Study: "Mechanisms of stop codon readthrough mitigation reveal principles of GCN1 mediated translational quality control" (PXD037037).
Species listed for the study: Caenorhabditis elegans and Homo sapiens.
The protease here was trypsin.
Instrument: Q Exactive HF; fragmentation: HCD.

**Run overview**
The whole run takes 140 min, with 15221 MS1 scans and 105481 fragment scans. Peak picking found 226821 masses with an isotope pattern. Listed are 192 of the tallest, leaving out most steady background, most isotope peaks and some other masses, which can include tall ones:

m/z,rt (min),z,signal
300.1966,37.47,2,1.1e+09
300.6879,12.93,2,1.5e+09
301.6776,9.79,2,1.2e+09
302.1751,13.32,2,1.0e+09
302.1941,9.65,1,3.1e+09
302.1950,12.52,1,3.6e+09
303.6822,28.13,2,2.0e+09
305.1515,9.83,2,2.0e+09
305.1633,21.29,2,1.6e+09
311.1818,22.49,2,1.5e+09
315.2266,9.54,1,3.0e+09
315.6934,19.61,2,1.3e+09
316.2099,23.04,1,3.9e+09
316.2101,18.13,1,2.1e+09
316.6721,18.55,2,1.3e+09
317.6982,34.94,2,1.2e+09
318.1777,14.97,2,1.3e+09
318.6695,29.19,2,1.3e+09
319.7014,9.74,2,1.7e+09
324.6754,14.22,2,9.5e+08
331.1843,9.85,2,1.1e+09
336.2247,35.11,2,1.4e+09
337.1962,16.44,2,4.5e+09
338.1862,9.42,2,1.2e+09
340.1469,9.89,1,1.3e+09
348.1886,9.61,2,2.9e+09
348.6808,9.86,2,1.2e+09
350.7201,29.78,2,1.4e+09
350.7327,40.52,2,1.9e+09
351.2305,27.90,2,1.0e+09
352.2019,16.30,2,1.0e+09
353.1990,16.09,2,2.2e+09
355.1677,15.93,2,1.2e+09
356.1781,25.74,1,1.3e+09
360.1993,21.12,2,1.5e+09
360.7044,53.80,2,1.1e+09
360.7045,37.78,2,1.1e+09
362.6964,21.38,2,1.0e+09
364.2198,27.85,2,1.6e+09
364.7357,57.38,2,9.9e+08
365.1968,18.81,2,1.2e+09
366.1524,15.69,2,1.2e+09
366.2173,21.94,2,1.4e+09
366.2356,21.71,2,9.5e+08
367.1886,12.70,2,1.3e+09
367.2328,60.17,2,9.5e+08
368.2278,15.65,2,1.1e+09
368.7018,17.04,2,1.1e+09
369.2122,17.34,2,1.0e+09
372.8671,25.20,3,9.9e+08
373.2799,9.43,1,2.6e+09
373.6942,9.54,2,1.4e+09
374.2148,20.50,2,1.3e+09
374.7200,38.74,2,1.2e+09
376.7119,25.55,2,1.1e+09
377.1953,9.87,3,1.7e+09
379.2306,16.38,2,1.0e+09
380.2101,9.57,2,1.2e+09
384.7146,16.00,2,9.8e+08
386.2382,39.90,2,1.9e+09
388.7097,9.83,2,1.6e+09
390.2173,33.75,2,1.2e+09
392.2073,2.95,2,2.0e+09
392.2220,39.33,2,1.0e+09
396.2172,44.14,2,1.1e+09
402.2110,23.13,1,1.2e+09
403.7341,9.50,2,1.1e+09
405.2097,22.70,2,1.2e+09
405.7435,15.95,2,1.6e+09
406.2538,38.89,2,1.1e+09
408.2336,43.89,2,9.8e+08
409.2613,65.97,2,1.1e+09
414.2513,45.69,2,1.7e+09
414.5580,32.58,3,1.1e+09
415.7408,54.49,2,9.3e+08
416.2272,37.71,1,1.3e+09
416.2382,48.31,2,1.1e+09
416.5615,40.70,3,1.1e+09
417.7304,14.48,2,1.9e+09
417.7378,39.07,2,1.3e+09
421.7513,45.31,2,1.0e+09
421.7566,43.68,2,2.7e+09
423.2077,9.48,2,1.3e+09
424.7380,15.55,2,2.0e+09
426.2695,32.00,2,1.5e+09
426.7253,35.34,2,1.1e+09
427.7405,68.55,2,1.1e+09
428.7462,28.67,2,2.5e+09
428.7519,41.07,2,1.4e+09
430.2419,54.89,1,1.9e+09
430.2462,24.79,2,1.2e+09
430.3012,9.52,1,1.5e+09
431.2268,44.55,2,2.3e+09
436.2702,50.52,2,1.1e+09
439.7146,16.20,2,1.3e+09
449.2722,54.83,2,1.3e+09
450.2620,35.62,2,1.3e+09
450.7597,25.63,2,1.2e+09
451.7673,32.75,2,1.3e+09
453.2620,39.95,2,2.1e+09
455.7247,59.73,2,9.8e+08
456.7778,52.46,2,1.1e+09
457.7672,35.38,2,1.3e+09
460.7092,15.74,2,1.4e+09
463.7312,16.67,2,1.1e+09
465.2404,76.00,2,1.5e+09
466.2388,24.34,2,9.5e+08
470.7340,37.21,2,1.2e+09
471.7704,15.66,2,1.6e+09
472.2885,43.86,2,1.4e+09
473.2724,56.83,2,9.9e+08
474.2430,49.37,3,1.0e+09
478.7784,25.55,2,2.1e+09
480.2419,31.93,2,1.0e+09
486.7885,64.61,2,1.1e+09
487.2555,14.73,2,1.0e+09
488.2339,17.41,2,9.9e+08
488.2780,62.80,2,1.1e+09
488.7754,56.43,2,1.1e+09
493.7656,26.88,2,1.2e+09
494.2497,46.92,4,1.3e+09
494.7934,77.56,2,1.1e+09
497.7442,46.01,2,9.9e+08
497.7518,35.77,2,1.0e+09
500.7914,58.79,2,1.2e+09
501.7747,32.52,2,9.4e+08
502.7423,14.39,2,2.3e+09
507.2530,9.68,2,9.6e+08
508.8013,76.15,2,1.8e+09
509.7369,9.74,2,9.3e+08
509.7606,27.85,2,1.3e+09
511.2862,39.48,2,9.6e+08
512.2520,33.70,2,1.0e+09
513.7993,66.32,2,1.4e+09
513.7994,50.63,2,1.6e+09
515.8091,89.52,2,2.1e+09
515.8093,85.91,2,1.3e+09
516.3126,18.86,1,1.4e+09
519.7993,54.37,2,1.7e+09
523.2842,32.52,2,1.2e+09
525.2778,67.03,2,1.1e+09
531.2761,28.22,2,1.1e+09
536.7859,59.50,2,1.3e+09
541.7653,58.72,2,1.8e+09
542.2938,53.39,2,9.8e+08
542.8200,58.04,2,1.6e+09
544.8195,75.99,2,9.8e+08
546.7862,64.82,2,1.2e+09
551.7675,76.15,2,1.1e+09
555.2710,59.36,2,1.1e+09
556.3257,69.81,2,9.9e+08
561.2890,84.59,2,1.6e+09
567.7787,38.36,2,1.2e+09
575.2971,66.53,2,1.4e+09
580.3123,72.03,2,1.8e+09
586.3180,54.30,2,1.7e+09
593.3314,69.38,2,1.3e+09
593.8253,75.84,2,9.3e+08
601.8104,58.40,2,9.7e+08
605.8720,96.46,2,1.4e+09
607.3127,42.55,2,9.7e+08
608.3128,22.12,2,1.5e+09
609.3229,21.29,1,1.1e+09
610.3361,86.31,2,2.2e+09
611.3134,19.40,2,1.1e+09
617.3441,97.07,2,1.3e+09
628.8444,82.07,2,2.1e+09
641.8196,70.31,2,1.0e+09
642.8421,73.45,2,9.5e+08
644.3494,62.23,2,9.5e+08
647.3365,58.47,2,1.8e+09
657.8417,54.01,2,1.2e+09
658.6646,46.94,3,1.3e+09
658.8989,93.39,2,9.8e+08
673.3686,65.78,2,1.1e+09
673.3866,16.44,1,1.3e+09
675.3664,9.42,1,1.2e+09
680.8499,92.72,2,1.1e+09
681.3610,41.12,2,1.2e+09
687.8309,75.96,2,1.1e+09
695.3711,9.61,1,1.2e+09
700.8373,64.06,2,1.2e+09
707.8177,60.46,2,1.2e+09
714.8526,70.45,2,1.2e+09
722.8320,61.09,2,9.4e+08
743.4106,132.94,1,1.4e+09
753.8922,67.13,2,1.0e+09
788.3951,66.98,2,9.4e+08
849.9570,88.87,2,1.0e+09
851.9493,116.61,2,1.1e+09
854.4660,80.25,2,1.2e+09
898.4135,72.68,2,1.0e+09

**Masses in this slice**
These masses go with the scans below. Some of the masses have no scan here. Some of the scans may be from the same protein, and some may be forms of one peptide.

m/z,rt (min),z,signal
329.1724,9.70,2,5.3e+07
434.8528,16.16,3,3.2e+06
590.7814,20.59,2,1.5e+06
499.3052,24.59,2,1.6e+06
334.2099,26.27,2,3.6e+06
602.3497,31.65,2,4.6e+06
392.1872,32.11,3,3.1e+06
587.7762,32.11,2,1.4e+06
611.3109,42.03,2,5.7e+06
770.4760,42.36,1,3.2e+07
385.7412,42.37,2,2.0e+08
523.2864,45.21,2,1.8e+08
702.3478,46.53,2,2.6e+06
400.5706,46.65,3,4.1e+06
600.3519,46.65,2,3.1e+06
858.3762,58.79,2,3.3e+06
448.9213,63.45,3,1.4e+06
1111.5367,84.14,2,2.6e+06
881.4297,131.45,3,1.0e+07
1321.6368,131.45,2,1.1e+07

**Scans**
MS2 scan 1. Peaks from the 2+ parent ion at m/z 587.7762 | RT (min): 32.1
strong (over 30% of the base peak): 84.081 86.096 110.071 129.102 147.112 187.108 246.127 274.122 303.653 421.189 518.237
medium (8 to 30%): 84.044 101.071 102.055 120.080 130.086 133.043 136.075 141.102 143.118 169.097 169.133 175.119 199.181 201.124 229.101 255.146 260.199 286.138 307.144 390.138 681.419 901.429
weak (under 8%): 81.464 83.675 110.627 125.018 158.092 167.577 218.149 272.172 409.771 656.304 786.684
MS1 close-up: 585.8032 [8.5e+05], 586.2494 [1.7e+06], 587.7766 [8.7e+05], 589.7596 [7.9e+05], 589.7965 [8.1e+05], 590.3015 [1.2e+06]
Annotation:
| m/z | ion |
|---|---|
| 147.11 | y1 |
| 307.14 | y2 |
| 518.24 | y4 |
| 901.43 | y7 |
| 274.12 | b2 |
| 421.19 | b3 |
| 129.10 | y1-18 |
| 130.09 | y1-17 |
| 133.04 | a1 |
| 246.13 | a2 |
| 84.08 | imm K-17 |
| 86.10 | imm L/I |
| 110.07 | imm H |
| 120.08 | imm F |
Putative peptide: C(cam)LFVHPNC(cam)K
Posterior probability: 0.99
Source protein: Zinc finger CCCH domain-containing protein 14 (ZC3H14, Q6PJT7, Homo sapiens)

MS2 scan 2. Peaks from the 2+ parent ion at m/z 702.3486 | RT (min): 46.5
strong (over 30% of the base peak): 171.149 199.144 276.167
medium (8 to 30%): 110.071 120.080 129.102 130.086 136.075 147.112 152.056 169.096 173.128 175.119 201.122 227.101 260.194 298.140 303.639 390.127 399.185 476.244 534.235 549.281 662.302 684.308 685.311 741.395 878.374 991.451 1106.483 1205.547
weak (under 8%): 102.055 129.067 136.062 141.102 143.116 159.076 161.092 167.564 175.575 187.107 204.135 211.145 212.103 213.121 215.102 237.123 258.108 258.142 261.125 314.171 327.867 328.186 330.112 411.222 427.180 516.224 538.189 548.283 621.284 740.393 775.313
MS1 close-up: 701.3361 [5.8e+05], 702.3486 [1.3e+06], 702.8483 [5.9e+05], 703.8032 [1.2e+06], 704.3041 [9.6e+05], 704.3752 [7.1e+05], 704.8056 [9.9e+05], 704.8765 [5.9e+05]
Annotation:
| m/z | ion |
|---|---|
| 147.11 | y1 |
| 534.24 | y4 |
| 662.30 | y5 |
| 878.37 | y7 |
| 991.45 | y8 |
| 1106.48 | y9 |
| 1205.55 | y10 |
| 199.14 | b2 |
| 129.10 | y1-18 |
| 130.09 | y1-17 |
| 258.14 | y2-18 |
| 516.22 | y4-18 |
| 171.15 | a2 |
| 173.13 | internal LS-28 |
| 187.11 | internal VD-28 |
| 201.12 | internal LS |
| 215.10 | internal VD |
| 258.11 | internal EQ |
| 314.17 | internal VVD |
| 328.19 | internal VDL |
| 102.06 | imm E |
Putative peptide: VVVDLSEQEEEK
Posterior probability: 0.99
Source protein: tRNA (guanine(26)-N(2))-dimethyltransferase (TRMT1, Q9NXH9, Homo sapiens)

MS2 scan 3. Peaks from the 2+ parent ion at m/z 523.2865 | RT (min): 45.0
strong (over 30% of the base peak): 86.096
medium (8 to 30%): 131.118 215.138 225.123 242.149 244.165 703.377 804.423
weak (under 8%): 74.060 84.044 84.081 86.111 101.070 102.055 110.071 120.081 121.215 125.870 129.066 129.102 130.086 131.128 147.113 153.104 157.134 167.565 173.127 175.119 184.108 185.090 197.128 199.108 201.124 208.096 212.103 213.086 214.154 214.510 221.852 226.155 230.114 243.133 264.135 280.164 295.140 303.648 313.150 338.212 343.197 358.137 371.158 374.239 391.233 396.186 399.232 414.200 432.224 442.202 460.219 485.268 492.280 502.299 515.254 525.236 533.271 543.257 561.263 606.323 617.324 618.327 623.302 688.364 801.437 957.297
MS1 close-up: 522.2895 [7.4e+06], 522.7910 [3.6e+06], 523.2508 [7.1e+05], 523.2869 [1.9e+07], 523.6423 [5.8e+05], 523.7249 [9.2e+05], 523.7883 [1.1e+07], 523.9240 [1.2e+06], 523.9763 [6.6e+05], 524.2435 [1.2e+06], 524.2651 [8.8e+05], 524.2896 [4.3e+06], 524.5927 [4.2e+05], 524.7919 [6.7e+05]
Annotation:
| m/z | ion |
|---|---|
| 147.11 | y1 |
| 244.17 | y2 |
| 391.23 | y3 |
| 492.28 | y4 |
| 606.32 | y5 |
| 703.38 | y6 |
| 804.42 | y7 |
| 242.15 | b2 |
| 343.20 | b3 |
| 129.10 | y1-18 |
| 130.09 | y1-17 |
| 226.16 | y2-18 |
| 225.12 | b2-17 |
| 214.15 | a2 |
| 184.11 | internal PN-28 |
| 199.11 | internal TP |
| 212.10 | internal PN |
| 230.11 | internal QT |
| 295.14 | internal TPN-18 |
| 313.15 | internal TPN |
| 414.20 | internal TPNT |
| 460.22 | internal PNTF |
| 74.06 | imm T |
| 84.04 | imm Q-17 |
| 84.08 | imm K-17 |
| 86.10 | imm L/I |
| 101.07 | imm Q |
| 120.08 | imm F |
Putative peptide: LQTPNTFPK
Posterior probability: 0.99
Source protein: Nucleolar and coiled-body phosphoprotein 1 (NOLC1, Q14978, Homo sapiens)

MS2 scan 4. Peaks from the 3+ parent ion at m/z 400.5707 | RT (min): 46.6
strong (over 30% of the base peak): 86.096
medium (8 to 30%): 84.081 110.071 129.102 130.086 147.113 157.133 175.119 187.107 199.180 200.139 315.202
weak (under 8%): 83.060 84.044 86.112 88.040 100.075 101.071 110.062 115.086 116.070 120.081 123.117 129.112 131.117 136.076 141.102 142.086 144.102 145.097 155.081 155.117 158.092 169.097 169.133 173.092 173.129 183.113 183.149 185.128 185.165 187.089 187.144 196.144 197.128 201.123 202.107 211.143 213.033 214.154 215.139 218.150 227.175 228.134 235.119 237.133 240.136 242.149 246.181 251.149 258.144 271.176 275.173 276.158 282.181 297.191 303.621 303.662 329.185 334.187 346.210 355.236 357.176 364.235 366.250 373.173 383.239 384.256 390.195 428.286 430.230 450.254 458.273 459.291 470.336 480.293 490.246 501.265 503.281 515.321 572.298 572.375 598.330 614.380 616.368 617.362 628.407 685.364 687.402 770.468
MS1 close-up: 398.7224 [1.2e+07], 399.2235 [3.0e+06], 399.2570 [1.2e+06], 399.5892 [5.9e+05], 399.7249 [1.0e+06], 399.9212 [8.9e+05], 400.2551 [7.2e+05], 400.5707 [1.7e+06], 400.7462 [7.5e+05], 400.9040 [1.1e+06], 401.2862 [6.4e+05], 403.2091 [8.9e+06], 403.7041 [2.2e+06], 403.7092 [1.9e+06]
Annotation:
| m/z | ion |
|---|---|
| 147.11 | y1 |
| 218.15 | y2 |
| 315.20 | y3 |
| 428.29 | y4 |
| 515.32 | y5 |
| 628.41 | y6 |
| 770.47 | y8 |
| 173.09 | b2 |
| 430.23 | b4 |
| 501.27 | b5 |
| 572.30 | b6 |
| 129.10 | y1-18 |
| 130.09 | y1-17 |
| 200.14 | y2-18 |
| 201.12 | y2-17 |
| 297.19 | y3-18 |
| 155.08 | b2-18 |
| 334.19 | b7-18^2 |
| 145.10 | a2 |
| 282.18 | internal LPA |
| 329.19 | internal AK(cm)A |
| 84.08 | imm K-17 |
| 86.10 | imm L/I |
Putative peptide: ATAK(cm)AALSLPAK
Posterior probability: 0.75
Other candidates: something unlisted, probability 0.25
Source protein: Nucleolar and coiled-body phosphoprotein 1 (NOLC1, Q14978, Homo sapiens), if the peptide is right

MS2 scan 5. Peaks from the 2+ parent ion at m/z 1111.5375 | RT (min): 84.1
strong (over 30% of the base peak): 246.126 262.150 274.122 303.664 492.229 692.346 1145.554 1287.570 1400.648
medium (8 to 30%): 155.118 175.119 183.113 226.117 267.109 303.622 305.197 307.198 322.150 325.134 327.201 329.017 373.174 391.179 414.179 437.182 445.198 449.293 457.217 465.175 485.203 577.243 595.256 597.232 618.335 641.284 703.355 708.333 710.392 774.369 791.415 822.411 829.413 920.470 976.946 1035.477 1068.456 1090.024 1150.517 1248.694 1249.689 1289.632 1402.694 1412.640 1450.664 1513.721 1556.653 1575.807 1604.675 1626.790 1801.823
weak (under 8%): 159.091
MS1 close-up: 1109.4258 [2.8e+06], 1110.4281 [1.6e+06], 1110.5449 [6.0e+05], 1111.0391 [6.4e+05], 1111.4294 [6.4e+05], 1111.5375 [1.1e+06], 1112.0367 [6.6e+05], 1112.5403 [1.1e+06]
Annotation:
| m/z | ion |
|---|---|
| 175.12 | y1 |
| 692.35 | y6 |
| 791.42 | y7 |
| 1035.48 | y9 |
| 1450.66 | y12 |
| 445.20 | b4 |
| 774.37 | y7-17 |
| 1412.64 | b13-18 |
Putative peptide: DSLEVAVGVC(cam)REDVMGITDR picked at isotope +1
Posterior probability: 0.70
Other candidates: something unlisted, probability 0.30
Source protein: E3 ubiquitin-protein ligase TRIM4 (TRIM4, Q9C037, Homo sapiens), if the peptide is right

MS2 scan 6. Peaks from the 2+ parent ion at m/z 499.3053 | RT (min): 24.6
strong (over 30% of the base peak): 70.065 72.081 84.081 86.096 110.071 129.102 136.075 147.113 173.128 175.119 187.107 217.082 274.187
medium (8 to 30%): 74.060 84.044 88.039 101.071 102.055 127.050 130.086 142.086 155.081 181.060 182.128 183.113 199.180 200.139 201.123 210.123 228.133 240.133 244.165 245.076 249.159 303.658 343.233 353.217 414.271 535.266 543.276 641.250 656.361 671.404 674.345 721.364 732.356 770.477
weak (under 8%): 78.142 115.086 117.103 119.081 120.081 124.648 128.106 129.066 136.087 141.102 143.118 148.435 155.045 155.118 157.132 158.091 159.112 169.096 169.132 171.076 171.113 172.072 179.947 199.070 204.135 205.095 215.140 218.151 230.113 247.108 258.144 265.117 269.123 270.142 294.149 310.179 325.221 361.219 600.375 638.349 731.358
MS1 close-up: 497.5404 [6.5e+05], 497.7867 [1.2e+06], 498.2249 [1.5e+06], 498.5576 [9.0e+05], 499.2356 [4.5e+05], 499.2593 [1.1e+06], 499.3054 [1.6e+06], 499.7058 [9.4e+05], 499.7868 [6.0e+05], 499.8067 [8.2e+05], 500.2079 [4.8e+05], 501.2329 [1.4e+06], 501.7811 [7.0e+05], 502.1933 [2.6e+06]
Annotation:
| m/z | ion |
|---|---|
| 147.11 | y1 |
| 343.23 | y3 |
| 414.27 | y4 |
| 600.38 | y5 |
| 671.40 | y6 |
| 770.48 | y7 |
| 228.13 | b2 |
| 129.10 | y1-18 |
| 130.09 | y1-17 |
| 325.22 | y3-18 |
| 210.12 | b2-18 |
| 310.18 | b3-17 |
| 638.35 | b6-17 |
| 101.07 | a1 |
| 200.14 | a2 |
| 70.07 | imm P |
| 72.08 | imm V |
| 84.04 | imm Q-17 |
| 84.08 | imm K-17 |
Putative peptide: QVVAK(cm)APVK
Posterior probability: 0.75
Other candidates: something unlisted, probability 0.25
Source protein: Nucleolar and coiled-body phosphoprotein 1 (NOLC1, Q14978, Homo sapiens), if the peptide is right

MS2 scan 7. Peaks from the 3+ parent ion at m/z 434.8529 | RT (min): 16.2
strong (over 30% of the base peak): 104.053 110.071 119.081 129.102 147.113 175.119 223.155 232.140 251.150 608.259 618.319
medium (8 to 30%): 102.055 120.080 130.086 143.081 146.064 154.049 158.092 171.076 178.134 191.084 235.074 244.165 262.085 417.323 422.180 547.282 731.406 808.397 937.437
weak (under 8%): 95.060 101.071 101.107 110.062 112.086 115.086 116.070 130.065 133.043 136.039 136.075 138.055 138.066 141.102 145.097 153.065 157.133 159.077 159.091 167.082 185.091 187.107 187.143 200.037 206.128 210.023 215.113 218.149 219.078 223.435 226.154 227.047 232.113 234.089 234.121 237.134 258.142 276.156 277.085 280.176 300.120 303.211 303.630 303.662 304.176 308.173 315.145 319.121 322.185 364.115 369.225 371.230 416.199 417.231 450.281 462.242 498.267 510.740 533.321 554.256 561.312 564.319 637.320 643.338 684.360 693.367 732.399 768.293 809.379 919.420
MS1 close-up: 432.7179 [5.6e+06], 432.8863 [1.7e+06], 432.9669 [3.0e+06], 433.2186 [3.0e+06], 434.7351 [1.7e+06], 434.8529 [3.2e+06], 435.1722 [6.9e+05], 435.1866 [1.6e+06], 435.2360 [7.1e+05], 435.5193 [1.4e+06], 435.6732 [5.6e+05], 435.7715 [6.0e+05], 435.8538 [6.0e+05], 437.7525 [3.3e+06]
Annotation:
| m/z | ion |
|---|---|
| 147.11 | y1 |
| 303.21 | y2 |
| 450.28 | y3 |
| 564.32 | y4 |
| 693.37 | y5 |
| 808.40 | y6 |
| 937.44 | y7 |
| 219.08 | b2 |
| 129.10 | y1-18 |
| 130.09 | y1-17 |
| 919.42 | y7-18 |
| 191.08 | a2 |
| 101.11 | imm K |
| 102.06 | imm E |
| 104.05 | imm M |
| 112.09 | imm R-17 |
| 120.08 | imm F |
Putative peptide: MSM(ox)EDENFRK
Posterior probability: 0.50
Other candidates: M(ox)SMEDENFRK, probability 0.50
The doubt is over which residue is modified.
Source protein: Zinc finger CCCH domain-containing protein 14 (ZC3H14, Q6PJT7, Homo sapiens)

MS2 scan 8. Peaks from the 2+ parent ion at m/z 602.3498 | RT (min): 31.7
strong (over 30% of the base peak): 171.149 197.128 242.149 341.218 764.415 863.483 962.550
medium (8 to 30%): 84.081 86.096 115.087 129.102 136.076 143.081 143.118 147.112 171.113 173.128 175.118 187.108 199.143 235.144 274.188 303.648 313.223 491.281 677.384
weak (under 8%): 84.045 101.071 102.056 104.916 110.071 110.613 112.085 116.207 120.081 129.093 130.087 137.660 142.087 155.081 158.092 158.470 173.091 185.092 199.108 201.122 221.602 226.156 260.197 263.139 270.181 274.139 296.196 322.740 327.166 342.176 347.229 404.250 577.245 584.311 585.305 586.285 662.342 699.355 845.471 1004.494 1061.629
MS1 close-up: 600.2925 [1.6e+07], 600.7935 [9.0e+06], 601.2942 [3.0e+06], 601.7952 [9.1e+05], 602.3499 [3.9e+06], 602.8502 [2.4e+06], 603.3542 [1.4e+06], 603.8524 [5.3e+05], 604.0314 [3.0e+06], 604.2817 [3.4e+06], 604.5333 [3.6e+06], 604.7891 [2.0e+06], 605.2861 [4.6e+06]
Annotation:
| m/z | ion |
|---|---|
| 147.11 | y1 |
| 260.20 | y2 |
| 347.23 | y3 |
| 404.25 | y4 |
| 491.28 | y5 |
| 677.38 | y6 |
| 764.42 | y7 |
| 863.48 | y8 |
| 962.55 | y9 |
| 1061.63 | y10 |
| 143.08 | b2 |
| 242.15 | b3 |
| 341.22 | b4 |
| 129.10 | y1-18 |
| 130.09 | y1-17 |
| 845.47 | y8-18 |
| 115.09 | a2 |
| 313.22 | a4 |
| 143.12 | internal AV-28 |
| 171.11 | internal AV |
| 171.15 | internal VV-28 |
| 173.13 | internal SL-28 |
| 187.11 | internal VS |
| 199.14 | internal VV |
| 201.12 | internal SL |
| 270.18 | internal AVV |
| 274.14 | internal SK(cm) |
| 84.08 | imm K-17 |
| 86.10 | imm L/I |
Putative peptide: AAVVVSK(cm)SGSLK
Posterior probability: 0.75
Other candidates: something unlisted, probability 0.25
Source protein: Nucleolar and coiled-body phosphoprotein 1 (NOLC1, Q14978, Homo sapiens), if the peptide is right

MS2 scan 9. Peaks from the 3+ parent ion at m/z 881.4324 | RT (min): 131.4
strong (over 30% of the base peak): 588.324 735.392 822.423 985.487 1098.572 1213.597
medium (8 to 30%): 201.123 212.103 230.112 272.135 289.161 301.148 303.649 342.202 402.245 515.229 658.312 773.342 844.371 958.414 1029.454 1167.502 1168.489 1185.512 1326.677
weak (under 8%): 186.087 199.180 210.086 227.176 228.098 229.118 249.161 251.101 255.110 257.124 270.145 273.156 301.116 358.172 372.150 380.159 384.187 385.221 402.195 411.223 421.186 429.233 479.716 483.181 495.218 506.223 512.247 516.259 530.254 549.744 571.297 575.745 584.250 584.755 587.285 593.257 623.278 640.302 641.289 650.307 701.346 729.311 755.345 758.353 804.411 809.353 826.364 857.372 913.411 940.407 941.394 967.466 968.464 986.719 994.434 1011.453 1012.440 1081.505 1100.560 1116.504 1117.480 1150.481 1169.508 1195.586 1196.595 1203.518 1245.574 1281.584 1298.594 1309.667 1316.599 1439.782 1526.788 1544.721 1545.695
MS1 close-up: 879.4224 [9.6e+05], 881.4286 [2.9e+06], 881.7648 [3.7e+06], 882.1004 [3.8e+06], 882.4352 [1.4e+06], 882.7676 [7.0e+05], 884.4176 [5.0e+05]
Annotation:
| m/z | ion |
|---|---|
| 289.16 | y2 |
| 402.25 | y3 |
| 588.32 | y4 |
| 735.39 | y5 |
| 822.42 | y6 |
| 985.49 | y7 |
| 1098.57 | y8 |
| 1213.60 | y9 |
| 1326.68 | y10 |
| 1526.79 | y12 |
| 230.11 | b3 |
| 301.15 | b4 |
| 402.20 | b5 |
| 530.25 | b6 |
| 658.31 | b7 |
| 773.34 | b8 |
| 844.37 | b9 |
| 958.41 | b10 |
| 1029.45 | b11 |
| 1203.52 | b13 |
| 1316.60 | b14 |
| 1544.72 | b16 |
| 272.14 | y2-17 |
| 385.22 | y3-17 |
| 571.30 | y4-17 |
| 804.41 | y6-18 |
| 967.47 | y7-18 |
| 968.46 | y7-17 |
| 1195.59 | y9-18 |
| 1309.67 | y10-17 |
| 212.10 | b3-18 |
| 384.19 | b5-18 |
| 512.25 | b6-18 |
| 640.30 | b7-18 |
| 641.29 | b7-17 |
| 826.36 | b9-18 |
| 940.41 | b10-18 |
| 941.39 | b10-17 |
| 1011.45 | b11-18 |
| 1012.44 | b11-17 |
| 1185.51 | b13-18 |
| 1298.59 | b14-18 |
| 273.16 | a4 |
| 186.09 | internal AN |
| 199.18 | internal LL-28 |
| 201.12 | internal SL |
| 227.18 | internal LL |
| 229.12 | internal LD |
| 251.10 | internal YS |
| 257.12 | internal QQ |
| 342.20 | internal LLD |
| 358.17 | internal TQQ |
| 372.15 | internal QQD |
| 421.19 | internal SFW |
| 429.23 | internal SLLD |
| 584.25 | internal YSFW |
Putative peptide: ATGATQQDANASSLLDIYSFWLNR
Posterior probability: 0.99
Source protein: a variant or close relative of Nucleolar and coiled-body phosphoprotein 1 (NOLC1, Q14978, Homo sapiens)

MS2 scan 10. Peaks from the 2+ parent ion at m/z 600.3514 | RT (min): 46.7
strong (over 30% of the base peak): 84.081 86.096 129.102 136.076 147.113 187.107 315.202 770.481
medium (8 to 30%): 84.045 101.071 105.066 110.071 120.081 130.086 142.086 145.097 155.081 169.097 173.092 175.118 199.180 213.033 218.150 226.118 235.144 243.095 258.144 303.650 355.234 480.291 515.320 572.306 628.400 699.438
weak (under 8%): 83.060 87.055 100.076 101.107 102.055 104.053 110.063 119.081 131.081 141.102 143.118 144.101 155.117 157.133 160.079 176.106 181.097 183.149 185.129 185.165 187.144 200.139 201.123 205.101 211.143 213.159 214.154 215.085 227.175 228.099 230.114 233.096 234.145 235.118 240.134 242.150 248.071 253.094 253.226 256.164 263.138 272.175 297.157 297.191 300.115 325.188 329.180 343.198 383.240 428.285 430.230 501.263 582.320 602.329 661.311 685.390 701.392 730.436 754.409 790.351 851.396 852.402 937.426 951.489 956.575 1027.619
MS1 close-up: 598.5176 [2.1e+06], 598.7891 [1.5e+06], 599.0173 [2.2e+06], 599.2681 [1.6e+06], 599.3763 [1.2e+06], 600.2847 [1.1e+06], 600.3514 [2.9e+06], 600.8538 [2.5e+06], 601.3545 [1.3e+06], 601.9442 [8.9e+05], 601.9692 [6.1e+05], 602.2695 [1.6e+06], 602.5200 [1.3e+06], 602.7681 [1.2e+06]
Annotation:
| m/z | ion |
|---|---|
| 147.11 | y1 |
| 218.15 | y2 |
| 315.20 | y3 |
| 428.29 | y4 |
| 515.32 | y5 |
| 628.40 | y6 |
| 699.44 | y7 |
| 770.48 | y8 |
| 956.58 | y9 |
| 1027.62 | y10 |
| 173.09 | b2 |
| 430.23 | b4 |
| 501.26 | b5 |
| 572.31 | b6 |
| 685.39 | b7 |
| 343.20 | b7^2 |
| 129.10 | y1-18 |
| 130.09 | y1-17 |
| 200.14 | y2-18 |
| 201.12 | y2-17 |
| 297.19 | y3-18 |
| 155.08 | b2-18 |
| 226.12 | b3-18 |
| 754.41 | b8-18 |
| 145.10 | a2 |
| 256.16 | internal AAL |
| 329.18 | internal AK(cm)A |
| 84.08 | imm K-17 |
| 86.10 | imm L/I |
| 101.11 | imm K |
Putative peptide: ATAK(cm)AALSLPAK
Posterior probability: 0.75
Other candidates: something unlisted, probability 0.25
Source protein: Nucleolar and coiled-body phosphoprotein 1 (NOLC1, Q14978, Homo sapiens), if the peptide is right

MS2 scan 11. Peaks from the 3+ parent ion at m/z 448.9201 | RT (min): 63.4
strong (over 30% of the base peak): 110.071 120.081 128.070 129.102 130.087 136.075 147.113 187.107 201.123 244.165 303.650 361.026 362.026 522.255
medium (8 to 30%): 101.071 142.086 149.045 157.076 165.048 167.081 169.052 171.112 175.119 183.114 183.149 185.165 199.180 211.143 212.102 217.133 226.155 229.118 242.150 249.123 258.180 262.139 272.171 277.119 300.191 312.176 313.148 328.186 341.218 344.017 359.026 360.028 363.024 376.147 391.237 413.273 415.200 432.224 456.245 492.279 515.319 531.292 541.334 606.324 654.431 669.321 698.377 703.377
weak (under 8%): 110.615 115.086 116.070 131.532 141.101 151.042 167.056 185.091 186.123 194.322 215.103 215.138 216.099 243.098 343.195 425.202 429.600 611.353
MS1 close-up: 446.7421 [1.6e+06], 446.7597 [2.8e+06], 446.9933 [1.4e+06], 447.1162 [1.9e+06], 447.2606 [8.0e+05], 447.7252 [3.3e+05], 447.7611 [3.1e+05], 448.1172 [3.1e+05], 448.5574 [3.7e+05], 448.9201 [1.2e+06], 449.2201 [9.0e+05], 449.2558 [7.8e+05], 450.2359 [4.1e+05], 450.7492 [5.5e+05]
Relative to scan 3, this peptide measures about 299.18 Da heavier. Recurring here: that scan's y1, y2, y3, y4, y5 and y6. Moved by the same mass: that scan's b2 to 541.33 (b4 here).
Annotation:
| m/z | ion |
|---|---|
| 147.11 | y1 |
| 244.17 | y2 |
| 391.24 | y3 |
| 492.28 | y4 |
| 606.32 | y5 |
| 703.38 | y6 |
| 300.19 | b2 |
| 413.27 | b3 |
| 541.33 | b4 |
| 129.10 | y1-18 |
| 130.09 | y1-17 |
| 226.16 | y2-18 |
| 142.09 | b2-17^2 |
| 313.15 | internal TPN |
| 343.20 | internal LQT |
| 101.07 | imm Q |
| 120.08 | imm F |
Putative peptide: IK(cm)LQTPNTFPK
Posterior probability: 0.75
Other candidates: something unlisted, probability 0.25
Source protein: Nucleolar and coiled-body phosphoprotein 1 (NOLC1, Q14978, Homo sapiens), if the peptide is right

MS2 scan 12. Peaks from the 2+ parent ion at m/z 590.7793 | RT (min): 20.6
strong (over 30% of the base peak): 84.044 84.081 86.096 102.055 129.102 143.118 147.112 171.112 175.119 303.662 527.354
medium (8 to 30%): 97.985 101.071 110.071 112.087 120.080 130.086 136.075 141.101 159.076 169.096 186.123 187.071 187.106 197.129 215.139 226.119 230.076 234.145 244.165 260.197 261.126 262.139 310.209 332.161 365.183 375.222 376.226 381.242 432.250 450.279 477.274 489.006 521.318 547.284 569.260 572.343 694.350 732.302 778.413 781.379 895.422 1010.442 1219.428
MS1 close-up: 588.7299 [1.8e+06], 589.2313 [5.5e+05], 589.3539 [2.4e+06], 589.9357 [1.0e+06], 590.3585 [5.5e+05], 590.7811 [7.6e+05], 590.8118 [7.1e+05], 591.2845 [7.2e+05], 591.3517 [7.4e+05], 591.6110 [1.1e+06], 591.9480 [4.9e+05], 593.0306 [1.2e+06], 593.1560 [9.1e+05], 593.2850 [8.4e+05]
Annotation:
| m/z | ion |
|---|---|
| 175.12 | y1 |
| 432.25 | y3 |
| 547.28 | y4 |
| 694.35 | y5 |
| 781.38 | y6 |
| 895.42 | y7 |
| 1010.44 | y8 |
| 171.11 | b2 |
| 143.12 | a2 |
| 112.09 | imm R-17 |
| 120.08 | imm F |
Putative peptide: VADNSFDAK(cm)R
Posterior probability: 0.75
Other candidates: something unlisted, probability 0.25
Source protein: Nucleolar and coiled-body phosphoprotein 1 (NOLC1, Q14978, Homo sapiens), if the peptide is right

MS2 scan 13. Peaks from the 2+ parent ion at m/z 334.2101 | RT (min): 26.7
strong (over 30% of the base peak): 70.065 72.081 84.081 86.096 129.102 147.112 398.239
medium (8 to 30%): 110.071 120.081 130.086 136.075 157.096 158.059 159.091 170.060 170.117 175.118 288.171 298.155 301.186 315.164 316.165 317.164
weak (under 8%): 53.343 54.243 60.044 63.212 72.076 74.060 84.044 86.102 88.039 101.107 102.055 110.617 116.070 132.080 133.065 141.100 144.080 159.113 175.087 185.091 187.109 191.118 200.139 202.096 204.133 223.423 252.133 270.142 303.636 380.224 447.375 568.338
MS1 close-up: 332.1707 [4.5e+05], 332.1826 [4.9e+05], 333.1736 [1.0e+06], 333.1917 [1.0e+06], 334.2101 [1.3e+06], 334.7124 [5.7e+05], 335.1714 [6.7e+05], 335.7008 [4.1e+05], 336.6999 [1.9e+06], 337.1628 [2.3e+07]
Annotation:
| m/z | ion |
|---|---|
| 147.11 | y1 |
| 204.13 | y2 |
| 301.19 | y3 |
| 398.24 | y4 |
| 568.34 | y6 |
| 157.10 | b2 |
| 130.09 | y1-17 |
| 187.11 | y2-17 |
| 129.10 | a2 |
| 252.13 | internal PPG |
| 70.07 | imm P |
| 72.08 | imm V |
| 84.08 | imm K-17 |
| 86.10 | imm L/I |
| 101.11 | imm K |
Putative peptide: VGLPPGK
Posterior probability: 0.99
Source protein: Nucleolar and coiled-body phosphoprotein 1 (NOLC1, Q14978, Homo sapiens)

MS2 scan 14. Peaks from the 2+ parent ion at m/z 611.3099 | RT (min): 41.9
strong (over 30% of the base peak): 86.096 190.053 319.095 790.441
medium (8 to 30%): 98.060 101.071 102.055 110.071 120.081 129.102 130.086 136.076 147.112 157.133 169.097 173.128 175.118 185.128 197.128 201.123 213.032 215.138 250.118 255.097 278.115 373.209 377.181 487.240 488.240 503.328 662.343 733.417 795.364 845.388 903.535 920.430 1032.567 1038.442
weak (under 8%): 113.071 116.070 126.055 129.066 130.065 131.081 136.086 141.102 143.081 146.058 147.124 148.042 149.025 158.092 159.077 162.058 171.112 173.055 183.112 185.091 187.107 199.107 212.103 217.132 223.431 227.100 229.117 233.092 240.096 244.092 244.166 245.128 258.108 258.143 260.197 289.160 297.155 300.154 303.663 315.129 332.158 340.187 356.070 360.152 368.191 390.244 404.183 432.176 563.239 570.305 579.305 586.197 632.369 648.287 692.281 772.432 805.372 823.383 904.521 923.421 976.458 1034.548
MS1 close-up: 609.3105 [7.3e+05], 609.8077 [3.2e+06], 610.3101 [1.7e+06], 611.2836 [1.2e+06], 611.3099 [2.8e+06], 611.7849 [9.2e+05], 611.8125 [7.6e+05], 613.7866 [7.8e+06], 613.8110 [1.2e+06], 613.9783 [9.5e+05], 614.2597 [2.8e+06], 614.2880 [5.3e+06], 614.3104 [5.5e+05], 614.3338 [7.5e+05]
Annotation:
| m/z | ion |
|---|---|
| 147.11 | y1 |
| 390.24 | y3 |
| 503.33 | y4 |
| 632.37 | y5 |
| 733.42 | y6 |
| 790.44 | y7 |
| 1032.57 | y9 |
| 190.05 | b1 |
| 319.10 | b2 |
| 432.18 | b3 |
| 129.10 | y1-18 |
| 130.09 | y1-17 |
| 772.43 | y7-18 |
| 255.10 | b2-64 |
| 162.06 | a1 |
| 404.18 | a3 |
| 300.15 | internal EIG |
| 86.10 | imm L/I |
| 102.06 | imm E |
Putative peptide: (ac)-M(ox)EIGTEISRK
Posterior probability: 0.99
Source protein: Zinc finger CCCH domain-containing protein 14 (ZC3H14, Q6PJT7, Homo sapiens)

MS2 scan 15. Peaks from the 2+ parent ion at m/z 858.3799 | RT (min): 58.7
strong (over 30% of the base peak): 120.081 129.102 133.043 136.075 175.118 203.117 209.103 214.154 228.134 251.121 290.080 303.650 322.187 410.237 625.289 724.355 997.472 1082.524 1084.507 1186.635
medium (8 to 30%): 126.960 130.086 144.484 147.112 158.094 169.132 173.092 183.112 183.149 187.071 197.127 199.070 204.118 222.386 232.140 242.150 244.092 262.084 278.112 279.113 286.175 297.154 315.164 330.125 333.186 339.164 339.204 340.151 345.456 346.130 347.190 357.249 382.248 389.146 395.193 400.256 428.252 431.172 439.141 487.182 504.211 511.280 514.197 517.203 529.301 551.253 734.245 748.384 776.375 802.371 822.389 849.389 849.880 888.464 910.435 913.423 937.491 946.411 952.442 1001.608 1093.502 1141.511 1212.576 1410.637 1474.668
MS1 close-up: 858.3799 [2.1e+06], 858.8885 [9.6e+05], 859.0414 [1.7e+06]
Annotation:
| m/z | ion |
|---|---|
| 175.12 | y1 |
| 232.14 | y2 |
| 333.19 | y3 |
| 625.29 | y5 |
| 724.36 | y6 |
| 910.44 | y7 |
| 997.47 | y8 |
| 1084.51 | y9 |
| 1212.58 | y10 |
| 242.15 | b2 |
| 504.21 | b4 |
| 158.09 | y1-17 |
| 339.16 | b3-18 |
| 340.15 | b3-17 |
| 487.18 | b4-17 |
| 214.15 | a2 |
| 849.39 | p-18^2 |
| 849.88 | p-17^2 |
| 136.08 | imm Y |
Putative peptide: QLDM(ox)QSSWVYETGR
Posterior probability: 0.90
Source protein: Zinc finger CCCH domain-containing protein 14 (ZC3H14, Q6PJT7, Homo sapiens)

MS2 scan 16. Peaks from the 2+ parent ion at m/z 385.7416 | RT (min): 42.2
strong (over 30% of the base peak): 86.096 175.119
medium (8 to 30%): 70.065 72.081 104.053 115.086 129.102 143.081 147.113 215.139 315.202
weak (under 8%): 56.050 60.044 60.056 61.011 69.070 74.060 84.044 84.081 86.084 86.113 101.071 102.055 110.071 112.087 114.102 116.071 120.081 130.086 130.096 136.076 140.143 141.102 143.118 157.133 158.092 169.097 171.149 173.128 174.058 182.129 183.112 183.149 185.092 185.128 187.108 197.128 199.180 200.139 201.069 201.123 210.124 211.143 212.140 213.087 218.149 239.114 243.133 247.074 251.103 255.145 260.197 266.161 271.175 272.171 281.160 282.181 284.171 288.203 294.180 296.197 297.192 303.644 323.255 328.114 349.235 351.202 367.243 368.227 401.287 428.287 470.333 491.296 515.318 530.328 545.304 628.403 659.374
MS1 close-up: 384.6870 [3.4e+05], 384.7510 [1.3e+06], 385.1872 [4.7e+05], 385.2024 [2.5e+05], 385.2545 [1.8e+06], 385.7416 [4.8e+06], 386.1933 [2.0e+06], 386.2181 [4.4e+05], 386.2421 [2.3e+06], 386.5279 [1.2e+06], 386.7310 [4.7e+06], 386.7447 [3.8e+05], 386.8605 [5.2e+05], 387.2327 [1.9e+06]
Annotation:
| m/z | ion |
|---|---|
| 147.11 | y1 |
| 218.15 | y2 |
| 315.20 | y3 |
| 428.29 | y4 |
| 515.32 | y5 |
| 628.40 | y6 |
| 143.08 | b2 |
| 129.10 | y1-18 |
| 130.09 | y1-17 |
| 200.14 | y2-18 |
| 201.12 | y2-17 |
| 297.19 | y3-18 |
| 115.09 | a2 |
| 141.10 | internal PA-28 |
| 157.13 | internal AL-28 |
| 169.10 | internal PA |
| 183.15 | internal LP-28 |
| 185.13 | internal AL |
| 211.14 | internal LP |
| 282.18 | internal LPA |
| 60.04 | imm S |
| 70.07 | imm P |
| 84.08 | imm K-17 |
| 86.10 | imm L/I |
Putative peptide: AALSLPAK
Posterior probability: 0.99
Source protein: Nucleolar and coiled-body phosphoprotein 1 (NOLC1, Q14978, Homo sapiens)

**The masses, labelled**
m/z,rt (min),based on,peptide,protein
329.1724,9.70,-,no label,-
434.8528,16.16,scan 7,MSM(ox)EDENFRK (site uncertain),ZC3H14
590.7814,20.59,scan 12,VADNSFDAK(cm)R (uncertain),"NOLC1, if the peptide is right"
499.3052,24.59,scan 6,QVVAK(cm)APVK (uncertain),"NOLC1, if the peptide is right"
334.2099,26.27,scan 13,VGLPPGK,NOLC1
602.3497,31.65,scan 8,AAVVVSK(cm)SGSLK (uncertain),"NOLC1, if the peptide is right"
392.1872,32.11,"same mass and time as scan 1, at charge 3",C(cam)LFVHPNC(cam)K,ZC3H14
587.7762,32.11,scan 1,C(cam)LFVHPNC(cam)K,ZC3H14
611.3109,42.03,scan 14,(ac)-M(ox)EIGTEISRK,ZC3H14
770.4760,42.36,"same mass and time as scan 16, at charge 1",AALSLPAK,NOLC1
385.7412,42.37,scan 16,AALSLPAK,NOLC1
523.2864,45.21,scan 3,LQTPNTFPK,NOLC1
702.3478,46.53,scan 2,VVVDLSEQEEEK,TRMT1
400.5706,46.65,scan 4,ATAK(cm)AALSLPAK (uncertain),"NOLC1, if the peptide is right"
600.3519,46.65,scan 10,ATAK(cm)AALSLPAK (uncertain),"NOLC1, if the peptide is right"
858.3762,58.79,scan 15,QLDM(ox)QSSWVYETGR,ZC3H14
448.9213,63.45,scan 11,IK(cm)LQTPNTFPK (uncertain),"NOLC1, if the peptide is right"
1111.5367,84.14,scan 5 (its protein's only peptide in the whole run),DSLEVAVGVC(cam)REDVMGITDR picked at isotope +1 (uncertain),"TRIM4, if the peptide is right (rests on one peptide)"
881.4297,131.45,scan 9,ATGATQQDANASSLLDIYSFWLNR,a variant or close relative of NOLC1
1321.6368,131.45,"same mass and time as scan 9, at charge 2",ATGATQQDANASSLLDIYSFWLNR,a variant or close relative of NOLC1

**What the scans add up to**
- Scans 1, 7, 14 and 15: 4 peptides of Zinc finger CCCH domain-containing protein 14 (ZC3H14, Q6PJT7, Homo sapiens). These scans cover residues 1-10, 246-259, 284-293 and 634-642 of its 736 residues.
- Scans 3, 9, 13 and 16: 4 peptides of Nucleolar and coiled-body phosphoprotein 1 (NOLC1, Q14978, Homo sapiens) or of its close relatives. Scans 4, 6, 8, 10, 11 and 12 may belong here too.